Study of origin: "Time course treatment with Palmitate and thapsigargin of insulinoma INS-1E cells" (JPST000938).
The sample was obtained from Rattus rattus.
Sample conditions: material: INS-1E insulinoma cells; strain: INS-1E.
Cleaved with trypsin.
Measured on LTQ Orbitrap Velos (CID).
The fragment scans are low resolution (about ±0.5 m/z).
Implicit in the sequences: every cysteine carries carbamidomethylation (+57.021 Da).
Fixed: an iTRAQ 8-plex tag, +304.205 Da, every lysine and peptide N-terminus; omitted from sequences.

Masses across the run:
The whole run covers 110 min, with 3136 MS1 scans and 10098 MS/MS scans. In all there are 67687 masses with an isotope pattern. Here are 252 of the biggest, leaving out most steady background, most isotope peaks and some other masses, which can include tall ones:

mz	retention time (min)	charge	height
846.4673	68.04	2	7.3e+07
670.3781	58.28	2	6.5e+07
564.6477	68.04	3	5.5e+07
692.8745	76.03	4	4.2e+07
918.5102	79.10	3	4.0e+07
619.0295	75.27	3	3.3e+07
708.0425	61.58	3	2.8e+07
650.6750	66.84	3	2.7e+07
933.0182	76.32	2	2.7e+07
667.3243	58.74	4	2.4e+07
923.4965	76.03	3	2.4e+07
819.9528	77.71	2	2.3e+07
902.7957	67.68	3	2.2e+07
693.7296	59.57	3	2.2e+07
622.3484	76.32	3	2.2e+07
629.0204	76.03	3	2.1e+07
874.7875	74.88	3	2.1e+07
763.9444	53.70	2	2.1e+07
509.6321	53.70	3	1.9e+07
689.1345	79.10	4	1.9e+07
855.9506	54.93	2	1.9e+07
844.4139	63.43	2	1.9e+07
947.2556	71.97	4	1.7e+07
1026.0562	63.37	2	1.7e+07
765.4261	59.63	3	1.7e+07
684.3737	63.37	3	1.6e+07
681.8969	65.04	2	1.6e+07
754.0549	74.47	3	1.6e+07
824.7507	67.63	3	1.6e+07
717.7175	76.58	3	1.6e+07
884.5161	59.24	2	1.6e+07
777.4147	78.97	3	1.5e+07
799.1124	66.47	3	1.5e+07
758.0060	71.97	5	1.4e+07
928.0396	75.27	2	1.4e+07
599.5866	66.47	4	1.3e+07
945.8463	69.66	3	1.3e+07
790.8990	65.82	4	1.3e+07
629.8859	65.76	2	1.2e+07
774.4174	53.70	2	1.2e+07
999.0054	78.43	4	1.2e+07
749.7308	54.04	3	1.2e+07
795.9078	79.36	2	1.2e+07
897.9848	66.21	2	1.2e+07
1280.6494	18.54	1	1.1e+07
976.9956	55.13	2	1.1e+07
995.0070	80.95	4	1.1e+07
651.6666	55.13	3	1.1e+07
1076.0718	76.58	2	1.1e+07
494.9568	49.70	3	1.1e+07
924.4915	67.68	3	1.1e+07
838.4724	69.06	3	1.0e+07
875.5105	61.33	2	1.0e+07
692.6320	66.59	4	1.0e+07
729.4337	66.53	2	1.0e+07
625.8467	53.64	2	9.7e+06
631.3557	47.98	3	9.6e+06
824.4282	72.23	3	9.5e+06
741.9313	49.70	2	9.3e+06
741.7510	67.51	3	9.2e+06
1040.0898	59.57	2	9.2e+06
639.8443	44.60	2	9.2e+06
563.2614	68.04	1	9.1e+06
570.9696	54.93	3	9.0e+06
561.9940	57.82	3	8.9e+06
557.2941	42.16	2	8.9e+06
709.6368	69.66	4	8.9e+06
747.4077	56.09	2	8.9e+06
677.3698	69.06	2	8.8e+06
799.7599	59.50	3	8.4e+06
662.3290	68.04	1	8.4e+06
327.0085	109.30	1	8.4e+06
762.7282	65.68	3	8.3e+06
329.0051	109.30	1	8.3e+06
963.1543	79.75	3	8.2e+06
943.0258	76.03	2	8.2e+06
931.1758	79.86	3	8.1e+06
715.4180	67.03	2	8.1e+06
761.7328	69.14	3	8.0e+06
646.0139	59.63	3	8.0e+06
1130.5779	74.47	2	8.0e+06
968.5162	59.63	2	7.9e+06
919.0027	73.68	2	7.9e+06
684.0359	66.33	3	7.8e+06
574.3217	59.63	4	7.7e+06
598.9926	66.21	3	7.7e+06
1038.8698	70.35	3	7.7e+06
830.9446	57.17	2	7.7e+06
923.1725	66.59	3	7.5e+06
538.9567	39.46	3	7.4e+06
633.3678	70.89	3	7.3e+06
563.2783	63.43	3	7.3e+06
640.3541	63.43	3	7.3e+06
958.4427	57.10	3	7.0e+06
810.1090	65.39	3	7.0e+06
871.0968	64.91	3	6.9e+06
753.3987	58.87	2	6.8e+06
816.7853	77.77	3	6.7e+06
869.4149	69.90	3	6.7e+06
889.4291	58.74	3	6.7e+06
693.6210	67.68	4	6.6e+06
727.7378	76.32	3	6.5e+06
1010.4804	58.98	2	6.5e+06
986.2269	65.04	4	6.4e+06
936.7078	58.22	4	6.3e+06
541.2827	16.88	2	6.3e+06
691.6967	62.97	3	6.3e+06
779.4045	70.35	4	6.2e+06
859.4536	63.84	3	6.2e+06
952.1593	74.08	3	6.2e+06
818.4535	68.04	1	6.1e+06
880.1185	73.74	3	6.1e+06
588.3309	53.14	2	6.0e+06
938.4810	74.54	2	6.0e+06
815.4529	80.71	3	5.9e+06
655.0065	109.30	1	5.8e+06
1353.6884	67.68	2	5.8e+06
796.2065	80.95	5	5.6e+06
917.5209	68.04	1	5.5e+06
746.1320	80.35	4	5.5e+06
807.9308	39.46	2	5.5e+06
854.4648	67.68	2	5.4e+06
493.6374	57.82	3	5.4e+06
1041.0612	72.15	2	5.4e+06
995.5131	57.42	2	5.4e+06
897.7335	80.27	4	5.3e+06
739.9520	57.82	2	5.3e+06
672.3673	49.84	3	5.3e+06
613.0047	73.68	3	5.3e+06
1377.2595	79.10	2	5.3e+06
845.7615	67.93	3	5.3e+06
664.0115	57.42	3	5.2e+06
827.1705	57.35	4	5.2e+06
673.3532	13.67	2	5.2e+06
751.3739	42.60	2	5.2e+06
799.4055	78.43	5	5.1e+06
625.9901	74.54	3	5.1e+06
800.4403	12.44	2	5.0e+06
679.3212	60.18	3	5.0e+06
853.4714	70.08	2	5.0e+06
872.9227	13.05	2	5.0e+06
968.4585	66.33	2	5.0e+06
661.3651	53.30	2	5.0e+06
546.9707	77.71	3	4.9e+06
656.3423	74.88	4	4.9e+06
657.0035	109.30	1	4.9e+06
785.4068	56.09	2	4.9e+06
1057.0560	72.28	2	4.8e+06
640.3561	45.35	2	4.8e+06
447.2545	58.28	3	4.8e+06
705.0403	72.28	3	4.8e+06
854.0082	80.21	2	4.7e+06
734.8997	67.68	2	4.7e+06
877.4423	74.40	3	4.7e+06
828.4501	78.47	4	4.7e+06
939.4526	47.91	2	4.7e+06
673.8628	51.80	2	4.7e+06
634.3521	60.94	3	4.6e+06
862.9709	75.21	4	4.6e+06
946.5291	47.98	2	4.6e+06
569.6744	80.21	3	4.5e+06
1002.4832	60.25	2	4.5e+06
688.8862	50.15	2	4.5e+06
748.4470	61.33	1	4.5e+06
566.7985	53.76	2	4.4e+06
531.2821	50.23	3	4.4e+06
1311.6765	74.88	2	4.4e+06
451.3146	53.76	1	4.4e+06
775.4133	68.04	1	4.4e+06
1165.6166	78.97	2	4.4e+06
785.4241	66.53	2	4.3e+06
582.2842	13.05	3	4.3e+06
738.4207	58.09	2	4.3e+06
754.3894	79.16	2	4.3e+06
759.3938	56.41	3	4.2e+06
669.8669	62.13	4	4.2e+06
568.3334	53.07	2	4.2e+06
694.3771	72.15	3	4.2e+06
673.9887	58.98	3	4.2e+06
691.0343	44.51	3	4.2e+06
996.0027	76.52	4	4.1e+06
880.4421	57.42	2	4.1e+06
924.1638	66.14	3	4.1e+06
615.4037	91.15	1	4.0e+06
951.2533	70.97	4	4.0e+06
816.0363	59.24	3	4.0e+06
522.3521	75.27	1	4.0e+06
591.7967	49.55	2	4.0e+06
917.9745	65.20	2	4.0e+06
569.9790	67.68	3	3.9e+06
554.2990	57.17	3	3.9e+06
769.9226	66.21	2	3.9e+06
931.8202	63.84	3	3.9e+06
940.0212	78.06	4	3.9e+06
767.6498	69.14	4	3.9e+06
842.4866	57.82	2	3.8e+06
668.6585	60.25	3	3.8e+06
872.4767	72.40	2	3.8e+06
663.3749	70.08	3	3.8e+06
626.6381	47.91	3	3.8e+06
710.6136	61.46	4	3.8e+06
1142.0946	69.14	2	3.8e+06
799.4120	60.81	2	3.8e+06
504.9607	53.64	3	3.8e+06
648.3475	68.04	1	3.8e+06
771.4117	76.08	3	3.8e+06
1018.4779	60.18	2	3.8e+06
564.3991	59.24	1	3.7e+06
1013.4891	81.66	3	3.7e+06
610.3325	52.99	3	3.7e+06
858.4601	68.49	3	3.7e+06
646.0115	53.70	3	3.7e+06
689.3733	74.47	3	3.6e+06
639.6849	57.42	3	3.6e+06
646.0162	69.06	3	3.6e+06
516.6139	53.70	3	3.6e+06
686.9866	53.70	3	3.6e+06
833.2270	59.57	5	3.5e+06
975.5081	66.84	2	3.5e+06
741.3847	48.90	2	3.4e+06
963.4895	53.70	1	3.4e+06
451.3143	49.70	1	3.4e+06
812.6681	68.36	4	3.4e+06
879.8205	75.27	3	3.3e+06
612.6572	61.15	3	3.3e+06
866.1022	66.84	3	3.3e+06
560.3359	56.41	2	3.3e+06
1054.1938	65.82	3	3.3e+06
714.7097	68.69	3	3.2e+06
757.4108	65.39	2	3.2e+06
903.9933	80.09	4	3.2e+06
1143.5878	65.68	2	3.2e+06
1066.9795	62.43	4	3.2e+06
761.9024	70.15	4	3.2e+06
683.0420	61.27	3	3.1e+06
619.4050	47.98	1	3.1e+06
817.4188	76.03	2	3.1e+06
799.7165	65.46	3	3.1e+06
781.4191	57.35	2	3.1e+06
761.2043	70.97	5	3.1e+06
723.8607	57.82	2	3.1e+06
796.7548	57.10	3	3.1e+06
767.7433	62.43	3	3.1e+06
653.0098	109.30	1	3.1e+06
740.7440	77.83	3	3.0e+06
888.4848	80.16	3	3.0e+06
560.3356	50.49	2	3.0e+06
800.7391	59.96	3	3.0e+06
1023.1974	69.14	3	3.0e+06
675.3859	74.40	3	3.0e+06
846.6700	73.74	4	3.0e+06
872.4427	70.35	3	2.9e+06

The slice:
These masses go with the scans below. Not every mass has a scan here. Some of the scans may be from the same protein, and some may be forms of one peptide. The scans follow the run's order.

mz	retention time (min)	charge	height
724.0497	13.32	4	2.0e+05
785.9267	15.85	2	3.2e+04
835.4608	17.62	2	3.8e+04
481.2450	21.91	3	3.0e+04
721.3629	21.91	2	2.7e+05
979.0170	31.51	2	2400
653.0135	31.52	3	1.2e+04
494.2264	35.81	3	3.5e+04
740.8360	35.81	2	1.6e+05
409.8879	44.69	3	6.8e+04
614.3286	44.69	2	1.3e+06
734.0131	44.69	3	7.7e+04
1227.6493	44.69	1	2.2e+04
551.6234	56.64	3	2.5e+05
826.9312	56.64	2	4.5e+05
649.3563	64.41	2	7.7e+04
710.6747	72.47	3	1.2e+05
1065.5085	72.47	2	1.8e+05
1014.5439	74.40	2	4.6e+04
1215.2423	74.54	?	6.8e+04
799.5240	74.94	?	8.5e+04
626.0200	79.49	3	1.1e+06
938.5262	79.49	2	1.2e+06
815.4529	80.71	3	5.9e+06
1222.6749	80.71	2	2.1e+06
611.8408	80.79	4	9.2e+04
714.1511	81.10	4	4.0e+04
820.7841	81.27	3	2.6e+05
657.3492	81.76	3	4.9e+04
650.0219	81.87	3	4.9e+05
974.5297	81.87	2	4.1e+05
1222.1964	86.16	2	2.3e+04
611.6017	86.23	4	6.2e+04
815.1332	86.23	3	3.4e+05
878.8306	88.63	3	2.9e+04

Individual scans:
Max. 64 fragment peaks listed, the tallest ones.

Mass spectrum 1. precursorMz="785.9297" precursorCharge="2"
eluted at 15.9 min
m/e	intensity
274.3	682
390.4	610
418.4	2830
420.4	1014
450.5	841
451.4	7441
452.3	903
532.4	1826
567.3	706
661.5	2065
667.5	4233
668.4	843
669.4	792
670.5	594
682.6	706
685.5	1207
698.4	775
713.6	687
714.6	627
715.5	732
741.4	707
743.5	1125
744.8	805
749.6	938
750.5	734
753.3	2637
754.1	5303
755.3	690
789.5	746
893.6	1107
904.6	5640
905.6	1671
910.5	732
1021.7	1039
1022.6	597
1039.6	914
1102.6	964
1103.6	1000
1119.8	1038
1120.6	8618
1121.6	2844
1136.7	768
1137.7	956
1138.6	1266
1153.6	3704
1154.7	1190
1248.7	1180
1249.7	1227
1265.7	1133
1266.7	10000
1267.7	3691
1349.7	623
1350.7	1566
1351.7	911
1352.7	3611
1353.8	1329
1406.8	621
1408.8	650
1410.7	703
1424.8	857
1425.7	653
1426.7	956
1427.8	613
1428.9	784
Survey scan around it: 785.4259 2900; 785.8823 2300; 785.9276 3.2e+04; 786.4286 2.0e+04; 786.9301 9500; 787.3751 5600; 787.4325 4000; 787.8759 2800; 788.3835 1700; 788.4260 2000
Best match: LNEQDTDK
Estimated confidence: near certain
Lower-ranked matches: none
What each peak is: 1120.6 b7, 451.4 y1, 904.6 b5, 667.5 y3, 1153.6 y7, 1121.6 b7+i, 418.4 b1, 661.5 b3, 532.4 b2, 905.6 b5+i, 1154.7 y7+i, 893.6 y5-NH3, 1103.6 b7-NH3, 1102.6 b7-H2O, 1039.6 y6, 452.3 y1+i, 668.4 y3+i, 1136.7 y7-NH3, 789.5 b4, 910.5 y5, 390.4 a1

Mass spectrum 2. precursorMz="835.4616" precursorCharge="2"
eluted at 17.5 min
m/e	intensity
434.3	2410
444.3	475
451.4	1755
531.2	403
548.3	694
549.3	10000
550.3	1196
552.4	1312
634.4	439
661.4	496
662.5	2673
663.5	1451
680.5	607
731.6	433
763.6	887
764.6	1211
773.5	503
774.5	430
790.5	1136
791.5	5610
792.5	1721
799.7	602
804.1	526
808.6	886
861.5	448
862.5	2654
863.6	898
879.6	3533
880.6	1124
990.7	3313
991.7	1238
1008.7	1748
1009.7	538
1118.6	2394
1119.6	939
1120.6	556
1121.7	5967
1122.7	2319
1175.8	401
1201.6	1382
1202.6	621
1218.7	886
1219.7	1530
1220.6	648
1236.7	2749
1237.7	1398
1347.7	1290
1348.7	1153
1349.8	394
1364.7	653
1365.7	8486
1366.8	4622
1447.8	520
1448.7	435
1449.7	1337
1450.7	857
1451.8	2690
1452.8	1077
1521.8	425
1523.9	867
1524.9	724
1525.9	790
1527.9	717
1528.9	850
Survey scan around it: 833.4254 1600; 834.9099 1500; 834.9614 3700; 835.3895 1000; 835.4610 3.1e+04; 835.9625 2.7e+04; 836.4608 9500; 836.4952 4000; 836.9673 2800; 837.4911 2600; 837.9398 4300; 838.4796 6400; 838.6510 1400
Best match: EDLEAQQTK
Estimated confidence: near certain
Lower-ranked matches: none
What each peak is: 549.3 b2, 1121.7 y7, 791.5 b4, 879.6 y5, 990.7 b6, 1236.7 y8, 662.5 b3, 862.5 b5, 434.3 b1, 1118.6 b7, 1122.7 y7+i, 451.4 y1, 1008.7 y6, 792.5 b4+i, 1219.7 b8, 1237.7 y8+i, 1201.6 b8-H2O, 552.4 y2, 991.7 b6+i, 550.3 b2+i, 790.5 y4-H2O, 880.6 y5+i, 1119.6 b7+i, 863.6 b5+i, 808.6 y4, 1218.7 y8-H2O, 1220.6 b8+i, 680.5 y3, 1009.7 y6+i, 773.5 b4-H2O, 861.5 y5-H2O, 634.4 a3, 531.2 b2-H2O

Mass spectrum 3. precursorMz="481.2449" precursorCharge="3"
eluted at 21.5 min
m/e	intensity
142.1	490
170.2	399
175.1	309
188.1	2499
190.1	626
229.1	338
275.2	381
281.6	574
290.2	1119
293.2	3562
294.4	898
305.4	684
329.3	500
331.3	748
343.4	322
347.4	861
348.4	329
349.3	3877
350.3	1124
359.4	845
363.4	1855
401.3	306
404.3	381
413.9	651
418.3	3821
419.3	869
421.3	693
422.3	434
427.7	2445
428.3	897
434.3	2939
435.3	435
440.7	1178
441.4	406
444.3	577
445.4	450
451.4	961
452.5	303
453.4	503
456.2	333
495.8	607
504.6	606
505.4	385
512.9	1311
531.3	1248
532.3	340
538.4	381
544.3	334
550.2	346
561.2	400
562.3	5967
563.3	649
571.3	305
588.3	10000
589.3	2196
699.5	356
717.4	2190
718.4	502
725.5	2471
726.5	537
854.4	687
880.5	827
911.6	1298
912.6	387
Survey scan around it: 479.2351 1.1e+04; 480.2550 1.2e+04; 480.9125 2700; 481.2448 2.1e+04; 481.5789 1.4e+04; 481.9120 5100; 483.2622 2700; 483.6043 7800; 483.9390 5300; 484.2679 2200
Best match: EQYEGLQDR
Estimated confidence: near certain
Lower-ranked matches: none
What each peak is: 588.3 y5, 562.3 b2, 418.3 y3, 434.3 b1, 725.5 b3, 427.7 b4²⁺, 589.3 y5+i, 717.4 y6, 363.4 b3²⁺, 512.9 b6²⁺, 911.6 b5, 531.3 y4, 440.7 y7²⁺, 290.2 y2, 419.3 y3+i, 359.4 y6²⁺, 880.5 y7, 854.4 b4, 563.3 b2+i, 726.5 b3+i, 718.4 y6+i, 435.3 b1+i, 912.6 b5+i, 532.3 y4+i, 544.3 b2-H2O, 175.1 y1, 401.3 y3-NH3, 571.3 y5-NH3

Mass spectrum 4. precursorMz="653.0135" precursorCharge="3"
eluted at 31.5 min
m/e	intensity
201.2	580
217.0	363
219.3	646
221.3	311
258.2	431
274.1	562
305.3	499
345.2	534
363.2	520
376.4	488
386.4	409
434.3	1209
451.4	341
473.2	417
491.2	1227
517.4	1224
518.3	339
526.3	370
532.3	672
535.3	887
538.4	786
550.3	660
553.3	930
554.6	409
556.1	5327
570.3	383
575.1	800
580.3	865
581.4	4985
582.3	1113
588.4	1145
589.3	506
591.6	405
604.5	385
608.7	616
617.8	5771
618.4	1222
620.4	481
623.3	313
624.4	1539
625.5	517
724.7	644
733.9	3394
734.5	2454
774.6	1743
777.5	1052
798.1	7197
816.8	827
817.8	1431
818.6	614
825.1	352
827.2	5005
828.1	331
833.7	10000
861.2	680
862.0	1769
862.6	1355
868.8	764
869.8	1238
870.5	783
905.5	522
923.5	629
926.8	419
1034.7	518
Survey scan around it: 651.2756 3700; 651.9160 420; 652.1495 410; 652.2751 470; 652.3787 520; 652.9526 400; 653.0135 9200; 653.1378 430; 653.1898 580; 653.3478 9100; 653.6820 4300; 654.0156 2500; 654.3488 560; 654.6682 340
Best match: ETIEQEKQAGES
Estimated confidence: near certain
Lower-ranked matches: none
What each peak is: 833.7 b9²⁺, 798.1 b8²⁺, 733.9 b7²⁺, 862.0 b10²⁺, 491.2 y5, 517.4 b2-H2O, 434.3 b1, 777.5 b4, 535.3 b2, 923.5 y6, 274.1 y3-H2O, 345.2 y4-H2O, 905.5 b5, 363.2 y4, 1034.7 b6, 620.4 a3, 473.2 y5-H2O, 518.3 b2-H2O+i

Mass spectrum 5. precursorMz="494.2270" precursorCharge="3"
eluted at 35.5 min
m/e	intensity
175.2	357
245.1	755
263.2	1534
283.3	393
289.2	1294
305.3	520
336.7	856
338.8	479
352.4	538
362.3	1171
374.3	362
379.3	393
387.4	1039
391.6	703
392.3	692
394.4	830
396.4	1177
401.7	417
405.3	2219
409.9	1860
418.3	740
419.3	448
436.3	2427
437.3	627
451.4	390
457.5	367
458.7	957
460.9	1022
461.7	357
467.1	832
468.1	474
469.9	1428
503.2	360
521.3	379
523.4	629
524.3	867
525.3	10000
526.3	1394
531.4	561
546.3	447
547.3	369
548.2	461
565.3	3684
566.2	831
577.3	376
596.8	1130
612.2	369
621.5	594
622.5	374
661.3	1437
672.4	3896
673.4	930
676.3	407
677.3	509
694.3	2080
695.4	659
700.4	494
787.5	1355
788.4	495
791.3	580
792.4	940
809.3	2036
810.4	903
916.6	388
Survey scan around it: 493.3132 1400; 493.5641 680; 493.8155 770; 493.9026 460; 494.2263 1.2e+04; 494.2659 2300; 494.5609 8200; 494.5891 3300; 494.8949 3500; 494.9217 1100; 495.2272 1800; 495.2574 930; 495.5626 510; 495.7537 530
Best match: GYFDEEM(ox)NR
Estimated confidence: near certain
Lower-ranked matches: none
What each peak is: 525.3 b2, 672.4 b3, 565.3 y4, 436.3 y3, 405.3 y6²⁺, 694.3 y5, 809.3 y6, 469.9 y7-H2O²⁺, 526.3 b2+i, 787.5 b4, 289.2 y2, 396.4 y6-H2O²⁺, 362.3 b1, 596.8 b7²⁺, 458.7 b5²⁺, 792.4 y6-NH3, 673.4 b3+i, 810.4 y6+i, 566.2 y4+i, 394.4 b4²⁺, 695.4 y5+i, 523.4 b6²⁺, 437.3 y3+i, 791.3 y6-H2O, 677.3 y5-NH3, 788.4 b4+i, 548.2 y4-NH3, 676.3 y5-H2O, 283.3 y4²⁺, 916.6 b5, 175.2 y1

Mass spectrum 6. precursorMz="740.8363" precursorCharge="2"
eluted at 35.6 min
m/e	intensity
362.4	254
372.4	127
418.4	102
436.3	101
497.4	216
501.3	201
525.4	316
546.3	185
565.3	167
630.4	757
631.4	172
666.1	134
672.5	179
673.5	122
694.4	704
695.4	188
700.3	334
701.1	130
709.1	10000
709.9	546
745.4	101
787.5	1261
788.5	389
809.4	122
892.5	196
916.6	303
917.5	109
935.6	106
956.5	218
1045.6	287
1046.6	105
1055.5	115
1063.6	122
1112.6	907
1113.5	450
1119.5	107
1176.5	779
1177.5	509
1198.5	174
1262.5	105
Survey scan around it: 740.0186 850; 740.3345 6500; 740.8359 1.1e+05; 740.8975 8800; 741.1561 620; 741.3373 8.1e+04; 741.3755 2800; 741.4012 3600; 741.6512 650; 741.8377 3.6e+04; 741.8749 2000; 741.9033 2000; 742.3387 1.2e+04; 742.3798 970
Same neutral mass as scan 5, at another charge and at about the same time. The peaks in common include scan 5's b1, b2, b4, b5, y3 and y5.
Best match: GYFDEEM(ox)NR
Estimated confidence: very likely
Lower-ranked matches: none
What each peak is: 787.5 b4, 694.4 y5, 788.5 b4+i, 525.4 b2, 916.6 b5, 1045.6 b6, 362.4 b1, 956.5 y7, 497.4 a2, 695.4 y5+i, 917.5 b5+i, 1046.6 b6+i, 436.3 y3

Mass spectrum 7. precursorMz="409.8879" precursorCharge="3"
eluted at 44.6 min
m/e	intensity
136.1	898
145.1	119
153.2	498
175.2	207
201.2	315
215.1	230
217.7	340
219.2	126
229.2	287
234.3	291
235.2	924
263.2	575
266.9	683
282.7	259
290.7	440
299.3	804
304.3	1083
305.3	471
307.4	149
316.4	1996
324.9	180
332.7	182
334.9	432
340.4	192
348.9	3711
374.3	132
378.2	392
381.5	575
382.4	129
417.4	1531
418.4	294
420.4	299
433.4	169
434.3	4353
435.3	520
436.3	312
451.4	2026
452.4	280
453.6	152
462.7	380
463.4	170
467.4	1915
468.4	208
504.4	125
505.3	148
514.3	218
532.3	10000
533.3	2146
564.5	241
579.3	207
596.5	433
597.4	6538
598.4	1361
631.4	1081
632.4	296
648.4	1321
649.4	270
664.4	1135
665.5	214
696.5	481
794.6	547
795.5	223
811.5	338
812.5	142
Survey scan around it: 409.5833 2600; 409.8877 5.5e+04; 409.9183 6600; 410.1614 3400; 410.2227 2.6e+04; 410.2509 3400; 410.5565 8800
Best match: EYVDLER
Estimated confidence: near certain
Lower-ranked matches: none
What each peak is: 532.3 y4, 597.4 b2, 434.3 b1, 348.9 b3²⁺, 533.3 y4+i, 316.4 y5²⁺, 417.4 y3, 598.4 b2+i, 304.3 y2, 631.4 y5, 136.1 immonium Y, 299.3 b2²⁺, 266.9 y4²⁺, 794.6 y6, 435.3 b1+i, 696.5 b3, 811.5 b4, 632.4 y5+i, 418.4 y3+i, 795.5 y6+i, 514.3 y4-H2O, 175.2 y1, 812.5 b4+i

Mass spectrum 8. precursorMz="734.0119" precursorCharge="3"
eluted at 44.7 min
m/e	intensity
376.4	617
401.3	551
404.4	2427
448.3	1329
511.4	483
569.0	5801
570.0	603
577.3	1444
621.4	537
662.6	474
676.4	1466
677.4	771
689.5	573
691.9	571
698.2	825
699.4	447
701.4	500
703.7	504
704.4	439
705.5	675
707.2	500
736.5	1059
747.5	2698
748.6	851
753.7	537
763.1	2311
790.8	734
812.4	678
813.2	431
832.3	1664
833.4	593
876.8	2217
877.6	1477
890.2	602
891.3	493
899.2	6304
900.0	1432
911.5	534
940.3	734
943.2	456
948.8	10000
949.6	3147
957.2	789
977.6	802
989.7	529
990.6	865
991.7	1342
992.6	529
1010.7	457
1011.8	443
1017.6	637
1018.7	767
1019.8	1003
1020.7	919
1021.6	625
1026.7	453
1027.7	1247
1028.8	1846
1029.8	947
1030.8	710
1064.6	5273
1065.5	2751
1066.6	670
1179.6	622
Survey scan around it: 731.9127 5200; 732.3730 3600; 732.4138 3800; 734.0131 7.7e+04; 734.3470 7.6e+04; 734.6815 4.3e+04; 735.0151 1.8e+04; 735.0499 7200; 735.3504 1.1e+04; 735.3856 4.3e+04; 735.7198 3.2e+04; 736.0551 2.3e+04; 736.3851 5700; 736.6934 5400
Best match: VGCDREDSTEAVECLR
Estimated confidence: near certain
Lower-ranked matches: none
What each peak is: 899.2 y15²⁺, 569.0 b7²⁺, 1064.6 y9, 1065.5 y9+i, 747.5 y6, 404.4 b1, 763.1 b11²⁺, 676.4 y5, 577.3 y4, 448.3 y3, 736.5 b4, 748.6 y6+i, 977.6 y8, 957.2 b14²⁺, 677.4 y5+i, 812.4 b12²⁺, 1179.6 y10, 376.4 a1, 621.4 b3, 511.4 b6²⁺

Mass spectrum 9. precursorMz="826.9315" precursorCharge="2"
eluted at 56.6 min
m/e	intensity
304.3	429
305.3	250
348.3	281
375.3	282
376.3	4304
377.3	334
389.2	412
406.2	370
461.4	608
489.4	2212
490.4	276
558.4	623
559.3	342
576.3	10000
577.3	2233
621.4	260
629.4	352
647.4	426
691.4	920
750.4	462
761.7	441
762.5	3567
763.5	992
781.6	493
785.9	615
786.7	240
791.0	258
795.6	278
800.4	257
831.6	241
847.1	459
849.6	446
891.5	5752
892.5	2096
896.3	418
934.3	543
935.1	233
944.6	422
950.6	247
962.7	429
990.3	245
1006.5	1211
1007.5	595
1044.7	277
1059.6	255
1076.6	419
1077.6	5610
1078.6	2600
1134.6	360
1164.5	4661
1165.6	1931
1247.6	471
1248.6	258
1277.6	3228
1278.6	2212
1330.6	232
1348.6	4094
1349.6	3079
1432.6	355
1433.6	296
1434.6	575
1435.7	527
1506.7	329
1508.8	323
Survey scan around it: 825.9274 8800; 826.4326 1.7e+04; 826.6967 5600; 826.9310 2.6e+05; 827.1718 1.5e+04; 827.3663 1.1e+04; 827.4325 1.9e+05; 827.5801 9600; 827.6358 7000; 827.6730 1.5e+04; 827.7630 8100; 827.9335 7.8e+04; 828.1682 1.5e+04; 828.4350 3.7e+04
Best match: AISADSIDGICAR
Estimated confidence: near certain
Lower-ranked matches: none
What each peak is: 576.3 y5, 891.5 y8, 1077.6 y10 or b8, 1164.5 y11, 376.3 b1, 762.5 b5, 1277.6 y12, 577.3 y5+i, 489.4 b2, 1278.6 y12+i, 892.5 y8+i, 1165.6 y11+i, 1006.5 y9, 763.5 b5+i, 691.4 y6, 461.4 a2, 1007.5 y9+i, 1247.6 b10, 849.6 b6, 962.7 b7, 647.4 b4, 944.6 b7-H2O, 389.2 y3-NH3, 406.2 y3, 1134.6 b9, 629.4 b4-H2O, 377.3 b1+i, 348.3 a1, 490.4 b2+i, 1248.6 b10+i, 831.6 b6-H2O

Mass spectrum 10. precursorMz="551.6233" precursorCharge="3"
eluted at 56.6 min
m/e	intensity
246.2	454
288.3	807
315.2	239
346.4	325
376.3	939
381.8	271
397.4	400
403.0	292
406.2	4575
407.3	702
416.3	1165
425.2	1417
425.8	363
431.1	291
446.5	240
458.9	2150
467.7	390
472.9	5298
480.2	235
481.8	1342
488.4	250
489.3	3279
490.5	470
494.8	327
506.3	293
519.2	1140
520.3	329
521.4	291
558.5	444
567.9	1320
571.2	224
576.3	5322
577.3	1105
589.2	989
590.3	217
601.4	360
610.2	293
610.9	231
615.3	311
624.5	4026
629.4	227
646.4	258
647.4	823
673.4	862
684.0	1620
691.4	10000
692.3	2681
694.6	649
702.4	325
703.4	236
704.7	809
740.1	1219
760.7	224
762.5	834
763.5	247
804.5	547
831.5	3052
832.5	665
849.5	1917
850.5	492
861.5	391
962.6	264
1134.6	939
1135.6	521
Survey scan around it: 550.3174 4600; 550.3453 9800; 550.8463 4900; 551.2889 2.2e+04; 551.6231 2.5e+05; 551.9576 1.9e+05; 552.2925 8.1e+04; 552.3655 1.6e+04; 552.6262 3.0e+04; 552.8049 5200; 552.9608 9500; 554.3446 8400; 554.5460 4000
Same neutral mass as scan 9, at another charge and at about the same time. Shared peaks include scan 9's b4, b5, b6, b7, b9, y3, y5 and y6.
Best match: AISADSIDGICAR
Estimated confidence: near certain
Lower-ranked matches: none
What each peak is: 691.4 y6, 576.3 y5, 472.9 b7-H2O²⁺, 406.2 y3, 624.5 b10²⁺, 489.3 b2, 692.3 y6+i, 849.5 b6, 425.2 b6²⁺, 481.8 b7²⁺, 567.9 b9²⁺, 740.1 b12²⁺, 416.3 b6-H2O²⁺, 519.2 y4, 577.3 y5+i, 376.3 b1, 1134.6 b9, 673.4 y6-H2O, 762.5 b5, 647.4 b4, 704.7 b11²⁺, 407.3 y3+i, 804.5 y7, 1135.6 b9+i, 850.5 b6+i, 490.5 b2+i, 246.2 y2, 520.3 y4+i, 346.4 y6²⁺, 962.6 b7, 763.5 b5+i, 629.4 b4-H2O

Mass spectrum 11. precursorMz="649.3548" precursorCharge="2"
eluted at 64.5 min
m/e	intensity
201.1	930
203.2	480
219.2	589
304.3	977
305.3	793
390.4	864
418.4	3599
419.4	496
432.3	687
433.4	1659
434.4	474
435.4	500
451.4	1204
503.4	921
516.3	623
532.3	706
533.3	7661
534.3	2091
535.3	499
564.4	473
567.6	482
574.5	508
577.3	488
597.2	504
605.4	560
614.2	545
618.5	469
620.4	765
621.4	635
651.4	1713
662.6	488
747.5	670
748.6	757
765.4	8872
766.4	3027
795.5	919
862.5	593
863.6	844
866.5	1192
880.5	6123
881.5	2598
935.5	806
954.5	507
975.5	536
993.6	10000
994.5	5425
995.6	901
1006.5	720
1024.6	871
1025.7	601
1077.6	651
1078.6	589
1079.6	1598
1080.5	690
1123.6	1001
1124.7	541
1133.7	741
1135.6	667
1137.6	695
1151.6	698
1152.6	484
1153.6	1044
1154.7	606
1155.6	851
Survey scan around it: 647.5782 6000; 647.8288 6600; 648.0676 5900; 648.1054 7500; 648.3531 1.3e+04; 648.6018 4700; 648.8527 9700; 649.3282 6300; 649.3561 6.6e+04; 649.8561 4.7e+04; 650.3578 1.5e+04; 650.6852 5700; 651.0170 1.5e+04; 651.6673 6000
Best match: LN(deam)DFASAVR
Estimated confidence: likely
Lower-ranked matches: none
What each peak is: 765.4 y7, 533.3 b2, 880.5 y8, 418.4 b1, 766.4 y7+i, 881.5 y8+i, 534.3 b2+i, 866.5 b5, 1123.6 b8, 503.4 y5, 795.5 b4, 1024.6 b7, 390.4 a1, 935.5 b6-H2O, 620.4 a3, 1006.5 b7-H2O, 432.3 y4, 516.3 b2-NH3, 1025.7 b7+i, 862.5 y8-H2O, 1124.7 b8+i, 419.4 b1+i

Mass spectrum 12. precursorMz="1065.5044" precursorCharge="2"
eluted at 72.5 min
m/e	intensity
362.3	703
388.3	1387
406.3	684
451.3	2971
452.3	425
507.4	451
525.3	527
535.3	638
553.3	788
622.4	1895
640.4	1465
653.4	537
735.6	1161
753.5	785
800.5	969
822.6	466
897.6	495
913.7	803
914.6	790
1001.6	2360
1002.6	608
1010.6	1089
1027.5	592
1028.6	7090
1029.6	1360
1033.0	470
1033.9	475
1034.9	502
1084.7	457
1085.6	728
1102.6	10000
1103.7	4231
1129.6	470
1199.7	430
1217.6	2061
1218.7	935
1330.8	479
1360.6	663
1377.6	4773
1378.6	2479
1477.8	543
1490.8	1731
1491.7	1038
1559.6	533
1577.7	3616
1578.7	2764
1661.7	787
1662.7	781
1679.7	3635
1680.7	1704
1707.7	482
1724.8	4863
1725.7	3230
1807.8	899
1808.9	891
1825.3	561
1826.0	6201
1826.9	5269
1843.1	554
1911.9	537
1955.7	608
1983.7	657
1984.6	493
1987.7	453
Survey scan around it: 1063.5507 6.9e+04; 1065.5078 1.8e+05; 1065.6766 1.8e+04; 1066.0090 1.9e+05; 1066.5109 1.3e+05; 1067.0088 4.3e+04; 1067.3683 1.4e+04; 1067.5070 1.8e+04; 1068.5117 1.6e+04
Best match: TFSICDTSNFSDYIR
Estimated confidence: near certain
Lower-ranked matches: none
What each peak is: 1102.6 y9, 1028.6 b6, 1724.8 y14, 1377.6 y11, 1103.7 y9+i, 1679.7 b12, 1577.7 y13, 1725.7 y14+i, 451.3 y3, 1578.7 y13+i, 1378.6 y11+i, 1001.6 y8, 1217.6 y10, 622.4 b3-H2O, 1490.8 y12, 1680.7 b12+i, 640.4 b3, 1029.6 b6+i, 735.6 b4-H2O, 1010.6 b6-H2O, 1491.7 y12+i, 800.5 y6, 1218.7 y10+i, 913.7 b5, 553.3 b2, 1661.7 b12-H2O, 753.5 b4, 1085.6 y9-NH3, 406.3 b1, 1360.6 y11-NH3, 535.3 b2-H2O, 1002.6 y8+i, 1477.8 b10, 653.4 y5, 1559.6 y13-H2O, 525.3 a2, 897.6 y7-NH3, 1707.7 y14-NH3, 1330.8 b9, 1129.6 b7, 1084.7 y9-H2O, 452.3 y3+i

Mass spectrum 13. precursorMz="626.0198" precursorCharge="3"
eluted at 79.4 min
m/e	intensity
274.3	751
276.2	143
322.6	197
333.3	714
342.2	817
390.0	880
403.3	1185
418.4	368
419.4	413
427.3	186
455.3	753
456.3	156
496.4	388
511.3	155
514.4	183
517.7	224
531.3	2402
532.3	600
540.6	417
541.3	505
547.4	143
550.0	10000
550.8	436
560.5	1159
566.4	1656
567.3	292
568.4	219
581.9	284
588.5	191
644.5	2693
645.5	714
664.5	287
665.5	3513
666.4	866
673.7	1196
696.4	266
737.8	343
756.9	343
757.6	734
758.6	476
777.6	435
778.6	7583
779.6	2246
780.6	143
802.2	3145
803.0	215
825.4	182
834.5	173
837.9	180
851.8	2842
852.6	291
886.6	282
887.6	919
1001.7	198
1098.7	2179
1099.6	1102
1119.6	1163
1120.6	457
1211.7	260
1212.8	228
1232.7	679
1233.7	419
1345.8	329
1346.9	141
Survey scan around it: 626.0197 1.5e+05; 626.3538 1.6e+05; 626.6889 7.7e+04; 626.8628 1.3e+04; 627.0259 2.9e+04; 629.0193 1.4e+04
Best match: NFVLPDEIIQEVR
Estimated confidence: near certain
Lower-ranked matches: none
What each peak is: 550.0 y9²⁺, 778.6 b4, 665.5 b3, 802.2 b11²⁺, 851.8 b12²⁺, 644.5 y5, 531.3 y4, 779.6 b4+i, 1098.7 y9, 566.4 b2, 673.7 b9²⁺, 403.3 y3, 1119.6 b7, 560.5 b7²⁺, 1099.6 y9+i, 390.0 b4²⁺, 666.4 b3+i, 274.3 y2, 757.6 y6, 645.5 y5+i, 1232.7 b8, 532.3 y4+i, 1120.6 b7+i, 1233.7 b8+i, 419.4 b1, 1345.8 b9, 567.3 b2+i, 664.5 b9-H2O²⁺, 886.6 y7, 1211.7 y10, 1212.8 y10+i, 1346.9 b9+i

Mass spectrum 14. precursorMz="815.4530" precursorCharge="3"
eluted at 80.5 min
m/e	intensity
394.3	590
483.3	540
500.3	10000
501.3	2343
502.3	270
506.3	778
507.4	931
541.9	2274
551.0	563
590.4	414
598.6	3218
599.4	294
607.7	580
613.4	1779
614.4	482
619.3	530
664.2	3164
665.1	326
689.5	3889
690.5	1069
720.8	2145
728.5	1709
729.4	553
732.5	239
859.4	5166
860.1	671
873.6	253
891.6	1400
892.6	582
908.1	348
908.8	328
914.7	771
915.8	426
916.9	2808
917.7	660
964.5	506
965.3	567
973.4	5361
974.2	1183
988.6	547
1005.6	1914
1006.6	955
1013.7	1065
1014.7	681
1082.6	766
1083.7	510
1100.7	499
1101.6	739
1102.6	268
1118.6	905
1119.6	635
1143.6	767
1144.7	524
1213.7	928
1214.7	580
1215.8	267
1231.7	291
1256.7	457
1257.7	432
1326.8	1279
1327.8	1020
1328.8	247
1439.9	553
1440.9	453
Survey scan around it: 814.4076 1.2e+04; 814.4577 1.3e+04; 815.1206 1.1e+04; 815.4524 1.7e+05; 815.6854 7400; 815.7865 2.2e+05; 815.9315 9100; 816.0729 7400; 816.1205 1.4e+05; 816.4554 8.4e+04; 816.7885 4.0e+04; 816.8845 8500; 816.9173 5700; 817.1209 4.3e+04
Best match: GLDVPQVSLIINYDLPNNR
Estimated confidence: near certain
Lower-ranked matches: none
What each peak is: 500.3 y4, 973.4 b15²⁺, 859.4 b13²⁺, 689.5 b4, 598.6 b9-H2O²⁺, 664.2 b10²⁺, 916.9 b14²⁺, 501.3 y4+i, 720.8 b11²⁺, 1005.6 y8, 613.4 y5, 728.5 y6, 891.6 y7, 1326.8 y11-H2O or b10, 690.5 b4+i, 1013.7 b7, 1006.6 y8+i, 507.4 b7²⁺, 1213.7 b9, 1118.6 y9, 914.7 b6, 1082.6 b8-H2O, 1101.6 y9-NH3, 1014.7 b7+i, 1119.6 y9+i, 892.6 y7+i, 729.4 y6+i, 1439.9 b11, 988.6 y8-NH3, 483.3 y4-NH3, 1100.7 b8, 614.4 y5+i, 1440.9 b11+i, 915.8 b6+i, 590.4 b3, 1231.7 y10, 1102.6 y9-NH3+i

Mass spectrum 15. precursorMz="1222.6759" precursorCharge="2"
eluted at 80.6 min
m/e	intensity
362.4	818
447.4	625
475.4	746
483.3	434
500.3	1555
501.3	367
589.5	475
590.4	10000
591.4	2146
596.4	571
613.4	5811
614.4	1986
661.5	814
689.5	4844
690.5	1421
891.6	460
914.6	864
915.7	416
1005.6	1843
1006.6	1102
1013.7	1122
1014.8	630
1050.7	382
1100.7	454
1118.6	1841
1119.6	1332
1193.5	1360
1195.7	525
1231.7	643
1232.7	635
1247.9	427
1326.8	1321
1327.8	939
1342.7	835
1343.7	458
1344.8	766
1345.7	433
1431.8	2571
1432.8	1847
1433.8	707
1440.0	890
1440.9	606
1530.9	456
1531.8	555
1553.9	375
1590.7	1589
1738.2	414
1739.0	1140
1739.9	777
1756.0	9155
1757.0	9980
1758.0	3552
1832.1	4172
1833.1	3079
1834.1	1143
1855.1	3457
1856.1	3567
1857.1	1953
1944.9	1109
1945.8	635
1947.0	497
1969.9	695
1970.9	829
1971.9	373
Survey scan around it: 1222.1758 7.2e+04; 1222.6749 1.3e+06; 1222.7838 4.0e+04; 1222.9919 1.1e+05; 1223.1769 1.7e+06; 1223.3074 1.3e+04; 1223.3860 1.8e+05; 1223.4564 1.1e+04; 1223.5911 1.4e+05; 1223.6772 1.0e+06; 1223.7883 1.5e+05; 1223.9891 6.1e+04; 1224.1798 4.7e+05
Same neutral mass as scan 14, in a different charge state and at about the same time. Shared peaks include that scan's b8, b11, y4, y5, y7, y8, y9 and y10.
Best match: GLDVPQVSLIINYDLPNNR
Estimated confidence: near certain
Lower-ranked matches: none
What each peak is: 590.4 b3, 1757.0 y15+i, 1756.0 y15, 613.4 y5, 689.5 b4, 1832.1 b14, 1856.1 y16+i, 1855.1 y16, 1833.1 b14+i, 1431.8 y12, 591.4 b3+i, 614.4 y5+i, 1432.8 y12+i, 1005.6 y8, 1118.6 y9, 500.3 y4, 690.5 b4+i, 1119.6 y9+i, 1326.8 b10, 1739.0 y15-NH3, 1013.7 b7, 1006.6 y8+i, 1327.8 b10+i, 1440.0 b11, 914.6 b6, 362.4 b1, 661.5 a4, 1739.9 y15-NH3+i, 1344.8 y11, 475.4 b2, 1231.7 y10, 1014.8 b7+i, 447.4 a2, 1440.9 b11+i, 596.4 y5-NH3, 1195.7 b9-H2O, 891.6 y7, 1530.9 y13, 1100.7 b8, 483.3 y4-NH3, 1345.7 y11+i, 915.7 b6+i, 1553.9 b12, 501.3 y4+i

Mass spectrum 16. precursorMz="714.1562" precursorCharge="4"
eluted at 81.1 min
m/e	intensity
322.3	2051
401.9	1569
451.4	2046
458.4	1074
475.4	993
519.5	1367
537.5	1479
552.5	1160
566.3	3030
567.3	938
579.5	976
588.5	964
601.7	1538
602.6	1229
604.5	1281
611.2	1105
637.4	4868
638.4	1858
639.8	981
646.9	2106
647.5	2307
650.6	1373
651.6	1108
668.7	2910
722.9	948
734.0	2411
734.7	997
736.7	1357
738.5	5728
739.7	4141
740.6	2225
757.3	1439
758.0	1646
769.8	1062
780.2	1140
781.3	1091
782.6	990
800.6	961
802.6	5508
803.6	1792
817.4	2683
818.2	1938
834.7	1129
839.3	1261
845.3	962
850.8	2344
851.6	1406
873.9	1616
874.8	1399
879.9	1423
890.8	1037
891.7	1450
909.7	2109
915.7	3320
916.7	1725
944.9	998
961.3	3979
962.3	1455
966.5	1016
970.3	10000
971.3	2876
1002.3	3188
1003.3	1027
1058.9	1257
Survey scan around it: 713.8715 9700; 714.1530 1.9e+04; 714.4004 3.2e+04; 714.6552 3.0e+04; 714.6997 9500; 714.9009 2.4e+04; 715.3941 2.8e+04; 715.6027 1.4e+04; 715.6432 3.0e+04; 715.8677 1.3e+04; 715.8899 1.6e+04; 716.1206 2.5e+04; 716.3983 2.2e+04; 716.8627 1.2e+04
Best match: GLLDVLPKNSLEDLTAEDFR
Estimated confidence: very likely
Lower-ranked matches: none
What each peak is: 970.3 y14²⁺, 738.5 y6, 802.6 b5, 637.4 y5, 961.3 y14-H2O²⁺, 915.7 b6, 1002.3 b13²⁺, 566.3 y4, 322.3 y2, 638.4 y5+i, 803.6 b5+i, 916.7 b6+i, 851.6 y7, 1058.9 b14²⁺, 780.2 b9²⁺, 966.5 y8, 944.9 b12²⁺, 475.4 b2, 588.5 b3, 567.3 y4+i

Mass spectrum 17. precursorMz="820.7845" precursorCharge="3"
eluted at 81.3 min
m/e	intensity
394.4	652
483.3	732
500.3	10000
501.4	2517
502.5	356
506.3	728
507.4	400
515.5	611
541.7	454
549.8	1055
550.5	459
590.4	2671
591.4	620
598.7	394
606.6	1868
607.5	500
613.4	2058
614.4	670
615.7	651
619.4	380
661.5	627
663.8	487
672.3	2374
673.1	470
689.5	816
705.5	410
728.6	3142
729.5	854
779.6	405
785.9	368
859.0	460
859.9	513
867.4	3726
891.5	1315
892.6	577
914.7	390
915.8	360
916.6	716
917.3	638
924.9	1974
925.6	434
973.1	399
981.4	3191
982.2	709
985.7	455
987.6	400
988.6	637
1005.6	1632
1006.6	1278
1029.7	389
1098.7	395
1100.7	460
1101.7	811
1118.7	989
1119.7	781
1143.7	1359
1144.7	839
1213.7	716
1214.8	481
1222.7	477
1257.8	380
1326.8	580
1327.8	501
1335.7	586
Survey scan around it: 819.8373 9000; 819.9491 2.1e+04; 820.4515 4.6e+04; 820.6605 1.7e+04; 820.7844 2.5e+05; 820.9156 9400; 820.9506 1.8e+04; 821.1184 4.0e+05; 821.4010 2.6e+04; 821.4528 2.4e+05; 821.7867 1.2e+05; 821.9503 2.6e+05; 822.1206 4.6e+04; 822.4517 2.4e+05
Best match: GLDVP(ox)QVSLIINYDLPNNR
Estimated confidence: long shot
Lower-ranked matches: none
What each peak is: 500.3 y4, 867.4 b13²⁺, 981.4 b15²⁺, 728.6 b11²⁺, 590.4 b3, 501.4 y4+i, 672.3 b10²⁺, 613.4 y5, 924.9 b14²⁺, 606.6 b9-H2O²⁺, 1005.6 y8, 1143.7 b18²⁺, 891.5 y7, 1006.6 y8+i, 1118.7 y9, 689.5 b4, 1101.7 y9-NH3, 1119.7 y9+i, 483.3 y4-NH3, 614.4 y5+i, 988.6 y8-NH3, 661.5 a4, 591.4 b3+i, 1326.8 y11-H2O, 892.6 y7+i, 1100.7 y9-H2O, 987.6 y8-H2O, 1098.7 b8-H2O

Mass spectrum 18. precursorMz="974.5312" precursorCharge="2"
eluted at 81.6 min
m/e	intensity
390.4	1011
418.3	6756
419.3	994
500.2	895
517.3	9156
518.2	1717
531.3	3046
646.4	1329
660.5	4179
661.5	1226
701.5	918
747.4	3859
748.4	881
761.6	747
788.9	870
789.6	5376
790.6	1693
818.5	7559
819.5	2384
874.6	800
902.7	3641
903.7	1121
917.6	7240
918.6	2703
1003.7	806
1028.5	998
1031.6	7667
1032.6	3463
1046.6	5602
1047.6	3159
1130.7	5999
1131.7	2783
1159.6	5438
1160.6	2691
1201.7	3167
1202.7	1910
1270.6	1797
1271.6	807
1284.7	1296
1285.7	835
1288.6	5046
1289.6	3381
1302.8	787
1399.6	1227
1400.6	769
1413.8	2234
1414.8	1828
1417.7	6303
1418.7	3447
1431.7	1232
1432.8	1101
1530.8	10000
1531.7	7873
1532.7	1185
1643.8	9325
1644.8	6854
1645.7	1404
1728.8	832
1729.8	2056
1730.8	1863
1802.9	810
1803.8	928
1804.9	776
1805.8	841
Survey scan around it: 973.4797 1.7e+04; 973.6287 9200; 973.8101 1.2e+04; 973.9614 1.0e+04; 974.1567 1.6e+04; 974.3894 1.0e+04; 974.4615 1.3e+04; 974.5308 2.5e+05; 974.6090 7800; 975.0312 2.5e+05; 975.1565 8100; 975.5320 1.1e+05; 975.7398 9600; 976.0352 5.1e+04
Best match: LLEELEVATEPTGSR
Estimated confidence: near certain
Lower-ranked matches: none
What each peak is: 1530.8 y14, 517.3 y5, 1531.7 y14+i, 1031.6 b6, 818.5 y8, 917.6 y9, 418.3 b1, 1417.7 y13, 1130.7 b7, 1046.6 y10, 1159.6 y11, 789.6 b4, 1288.6 y12, 660.5 b3, 747.4 y7, 902.7 b5, 1032.6 b6+i, 1418.7 y13+i, 1289.6 y12+i, 1201.7 b8, 1047.6 y10+i, 531.3 b2, 1131.7 b7+i, 918.6 y9+i, 1160.6 y11+i, 819.5 y8+i, 1413.8 b10-H2O, 1202.7 b8+i, 1414.8 b10-H2O+i, 1270.6 y12-H2O, 518.2 y5+i, 790.6 b4+i, 646.4 y6, 1284.7 b9-H2O, 1399.6 y13-H2O, 661.5 b3+i, 903.7 b5+i, 390.4 a1, 1028.5 y10-H2O, 419.3 b1+i, 500.2 y5-NH3, 748.4 y7+i, 1285.7 b9-H2O+i, 1003.7 a6, 874.6 a5, 1302.8 b9, 761.6 a4

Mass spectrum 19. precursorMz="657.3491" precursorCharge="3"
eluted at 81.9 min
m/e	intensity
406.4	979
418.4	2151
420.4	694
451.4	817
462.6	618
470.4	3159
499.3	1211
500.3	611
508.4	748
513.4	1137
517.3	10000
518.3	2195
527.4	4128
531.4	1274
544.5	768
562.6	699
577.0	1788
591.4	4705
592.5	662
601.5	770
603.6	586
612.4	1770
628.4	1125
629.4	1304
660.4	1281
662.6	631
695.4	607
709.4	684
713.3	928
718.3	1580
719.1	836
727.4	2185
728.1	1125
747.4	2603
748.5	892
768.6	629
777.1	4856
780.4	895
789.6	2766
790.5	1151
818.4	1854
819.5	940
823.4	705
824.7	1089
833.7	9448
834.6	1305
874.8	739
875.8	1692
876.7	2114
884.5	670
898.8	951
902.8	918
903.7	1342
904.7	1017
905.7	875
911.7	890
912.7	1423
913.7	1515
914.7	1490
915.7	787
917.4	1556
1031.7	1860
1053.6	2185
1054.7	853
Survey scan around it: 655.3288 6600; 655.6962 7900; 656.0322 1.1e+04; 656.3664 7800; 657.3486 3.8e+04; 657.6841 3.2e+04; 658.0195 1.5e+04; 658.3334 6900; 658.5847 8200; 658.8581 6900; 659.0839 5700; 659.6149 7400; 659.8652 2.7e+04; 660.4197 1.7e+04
Relative to scan 18, this peptide measures about 21.98 Da heavier. Recurring here: that scan's b1, b2, b3, b4, y5, y7, y8 and y9. Moved by the same mass: scan 18's b6 to 1053.6.
Best match: LLEELEVATEPTGSR + a sodium ion in place of a proton (+21.982 Da) (site open)
Estimated confidence: very likely
Lower-ranked matches: none
What each peak is: 517.3 y5, 777.1 y14²⁺, 591.4 y11²⁺, 527.4 b6²⁺, 789.6 b4, 747.4 y7, 518.3 y5+i, 727.4 b10²⁺, 1053.6 b6, 418.4 b1, 818.4 y8, 577.0 b7²⁺, 612.4 b8²⁺, 917.4 y9, 660.4 b3, 531.4 b2, 499.3 y5-H2O, 790.5 b4+i, 513.4 b2-H2O, 819.5 y8+i, 748.5 y7+i, 1054.7 b6+i, 420.4 y4, 884.5 b5-H2O, 603.6 b8-H2O²⁺

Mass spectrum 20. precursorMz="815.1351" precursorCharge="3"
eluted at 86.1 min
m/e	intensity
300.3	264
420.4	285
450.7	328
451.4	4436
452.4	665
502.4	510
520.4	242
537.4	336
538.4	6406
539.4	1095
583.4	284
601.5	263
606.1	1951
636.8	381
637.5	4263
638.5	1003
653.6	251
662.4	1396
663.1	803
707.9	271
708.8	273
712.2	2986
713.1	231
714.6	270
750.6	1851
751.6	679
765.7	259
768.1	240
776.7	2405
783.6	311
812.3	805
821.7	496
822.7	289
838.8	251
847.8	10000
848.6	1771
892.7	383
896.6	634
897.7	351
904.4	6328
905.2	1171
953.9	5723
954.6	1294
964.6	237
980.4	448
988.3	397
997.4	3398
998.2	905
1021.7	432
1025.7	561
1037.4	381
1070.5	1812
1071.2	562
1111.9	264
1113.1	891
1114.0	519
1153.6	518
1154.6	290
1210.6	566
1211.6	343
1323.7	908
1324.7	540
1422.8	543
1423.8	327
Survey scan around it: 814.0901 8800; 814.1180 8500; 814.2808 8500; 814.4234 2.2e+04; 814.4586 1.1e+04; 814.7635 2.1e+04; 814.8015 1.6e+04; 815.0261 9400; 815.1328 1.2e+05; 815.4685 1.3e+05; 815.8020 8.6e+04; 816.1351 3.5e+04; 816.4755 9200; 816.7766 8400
Best match: YDSLLEQGLVEAALVSK
Estimated confidence: near certain
Lower-ranked matches: none
What each peak is: 847.8 b13²⁺, 538.4 y2, 904.4 b14²⁺, 953.9 b15²⁺, 451.4 y1, 637.5 y3, 997.4 b16²⁺, 712.2 b10²⁺, 776.7 b11²⁺, 606.1 b8²⁺, 750.6 y4, 662.4 b9²⁺, 539.4 y2+i, 638.5 y3+i, 1323.7 b9, 812.3 b12²⁺, 751.6 y4+i, 452.4 y1+i, 896.6 b5, 1210.6 b8, 1025.7 b6, 1422.8 b10, 1324.7 b9+i, 1153.6 b7, 821.7 y5, 1021.7 y7, 892.7 y6, 897.7 b5+i, 1211.6 b8+i, 1423.8 b10+i, 783.6 b4, 1154.6 b7+i, 822.7 y5+i, 583.4 b2, 520.4 y2-H2O

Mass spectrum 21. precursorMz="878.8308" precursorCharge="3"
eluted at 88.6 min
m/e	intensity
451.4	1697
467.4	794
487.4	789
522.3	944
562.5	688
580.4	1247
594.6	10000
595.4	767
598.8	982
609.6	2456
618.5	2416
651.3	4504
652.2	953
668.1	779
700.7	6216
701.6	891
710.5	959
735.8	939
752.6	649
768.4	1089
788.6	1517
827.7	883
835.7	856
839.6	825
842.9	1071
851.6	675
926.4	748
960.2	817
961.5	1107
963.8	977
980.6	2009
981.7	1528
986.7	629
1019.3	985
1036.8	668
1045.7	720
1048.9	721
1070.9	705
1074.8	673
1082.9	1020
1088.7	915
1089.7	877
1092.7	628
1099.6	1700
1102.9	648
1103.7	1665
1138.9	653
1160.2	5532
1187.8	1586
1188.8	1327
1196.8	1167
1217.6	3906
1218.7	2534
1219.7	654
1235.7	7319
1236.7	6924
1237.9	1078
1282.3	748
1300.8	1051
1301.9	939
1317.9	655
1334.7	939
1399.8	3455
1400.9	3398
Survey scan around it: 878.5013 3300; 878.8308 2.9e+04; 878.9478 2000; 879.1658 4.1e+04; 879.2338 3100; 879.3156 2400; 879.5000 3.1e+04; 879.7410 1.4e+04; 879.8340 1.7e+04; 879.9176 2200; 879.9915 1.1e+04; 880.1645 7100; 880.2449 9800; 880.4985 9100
Best match: GTVLLADNVIVPGTPDFLAYVR
Estimated confidence: very likely
Lower-ranked matches: none
What each peak is: 594.6 b9²⁺, 1235.7 y11, 1236.7 y11+i, 700.7 b11²⁺, 1399.8 b11, 1400.9 b11+i, 609.6 y11-H2O²⁺, 618.5 y11²⁺, 980.6 y8 or y18²⁺, 1099.6 b19²⁺, 1187.8 b9, 788.6 b5, 1188.8 b9+i, 768.4 y6, 1300.8 b10, 1301.9 b10+i, 1334.7 y12, 1088.7 b8, 668.1 y12²⁺, 562.5 b3, 1138.9 y10

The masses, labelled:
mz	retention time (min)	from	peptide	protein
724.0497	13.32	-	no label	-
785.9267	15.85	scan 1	LNEQDTDK	Plekha6
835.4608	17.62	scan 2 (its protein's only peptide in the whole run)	EDLEAQQTK	Ccdc51 (rests on one peptide)
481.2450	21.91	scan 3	EQYEGLQDR	Macf1
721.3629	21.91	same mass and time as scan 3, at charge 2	EQYEGLQDR	Macf1
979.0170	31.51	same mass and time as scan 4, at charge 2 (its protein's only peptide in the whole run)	ETIEQEKQAGES	Tmsb4x (rests on one peptide)
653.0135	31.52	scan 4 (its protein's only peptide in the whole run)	ETIEQEKQAGES	Tmsb4x (rests on one peptide)
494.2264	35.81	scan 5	GYFDEEM(ox)NR	Plec
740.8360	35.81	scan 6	GYFDEEM(ox)NR	Plec
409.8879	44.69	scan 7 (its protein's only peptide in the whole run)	EYVDLER	Cbfb (rests on one peptide)
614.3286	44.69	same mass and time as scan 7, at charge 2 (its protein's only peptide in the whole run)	EYVDLER	Cbfb (rests on one peptide)
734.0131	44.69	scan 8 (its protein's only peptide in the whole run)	VGCDREDSTEAVECLR	Nlgn2 (rests on one peptide)
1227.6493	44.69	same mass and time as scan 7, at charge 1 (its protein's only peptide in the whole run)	EYVDLER	Cbfb (rests on one peptide)
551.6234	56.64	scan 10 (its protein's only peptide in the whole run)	AISADSIDGICAR	Dcun1d3 (rests on one peptide)
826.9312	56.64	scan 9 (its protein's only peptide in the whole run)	AISADSIDGICAR	Dcun1d3 (rests on one peptide)
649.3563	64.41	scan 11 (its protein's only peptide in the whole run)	LN(deam)DFASAVR (uncertain)	Cox5a, if the peptide is right (rests on one peptide)
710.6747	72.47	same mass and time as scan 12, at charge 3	TFSICDTSNFSDYIR	Uba1
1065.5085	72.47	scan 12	TFSICDTSNFSDYIR	Uba1
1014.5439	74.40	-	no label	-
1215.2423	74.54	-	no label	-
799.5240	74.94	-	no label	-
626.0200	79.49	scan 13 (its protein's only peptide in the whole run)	NFVLPDEIIQEVR	Mrgbp (rests on one peptide)
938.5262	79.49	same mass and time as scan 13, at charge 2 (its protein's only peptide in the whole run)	NFVLPDEIIQEVR	Mrgbp (rests on one peptide)
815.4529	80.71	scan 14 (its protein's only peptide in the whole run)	GLDVPQVSLIINYDLPNNR	Eif4a3 (rests on one peptide)
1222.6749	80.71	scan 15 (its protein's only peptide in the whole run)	GLDVPQVSLIINYDLPNNR	Eif4a3 (rests on one peptide)
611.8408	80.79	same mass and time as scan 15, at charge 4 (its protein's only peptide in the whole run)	GLDVPQVSLIINYDLPNNR	Eif4a3 (rests on one peptide)
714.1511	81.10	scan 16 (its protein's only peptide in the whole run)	GLLDVLPKNSLEDLTAEDFR	Ubr5 (rests on one peptide)
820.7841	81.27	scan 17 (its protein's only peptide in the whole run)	GLDVP(ox)QVSLIINYDLPNNR (only a guess)	Eif4a3, if the peptide is right (rests on one peptide)
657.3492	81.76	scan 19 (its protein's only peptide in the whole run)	LLEELEVATEPTGSR, carrying a sodium ion in place of a proton (+21.982 Da) at an undetermined site	Igbp1 (rests on one peptide)
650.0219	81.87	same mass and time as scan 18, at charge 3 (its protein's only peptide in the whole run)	LLEELEVATEPTGSR	Igbp1 (rests on one peptide)
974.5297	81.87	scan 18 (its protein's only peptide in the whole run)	LLEELEVATEPTGSR	Igbp1 (rests on one peptide)
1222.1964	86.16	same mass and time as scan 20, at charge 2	YDSLLEQGLVEAALVSK	Nsd2
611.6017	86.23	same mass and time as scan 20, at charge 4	YDSLLEQGLVEAALVSK	Nsd2
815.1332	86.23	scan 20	YDSLLEQGLVEAALVSK	Nsd2
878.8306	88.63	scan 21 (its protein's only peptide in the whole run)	GTVLLADNVIVPGTPDFLAYVR	Comt (rests on one peptide)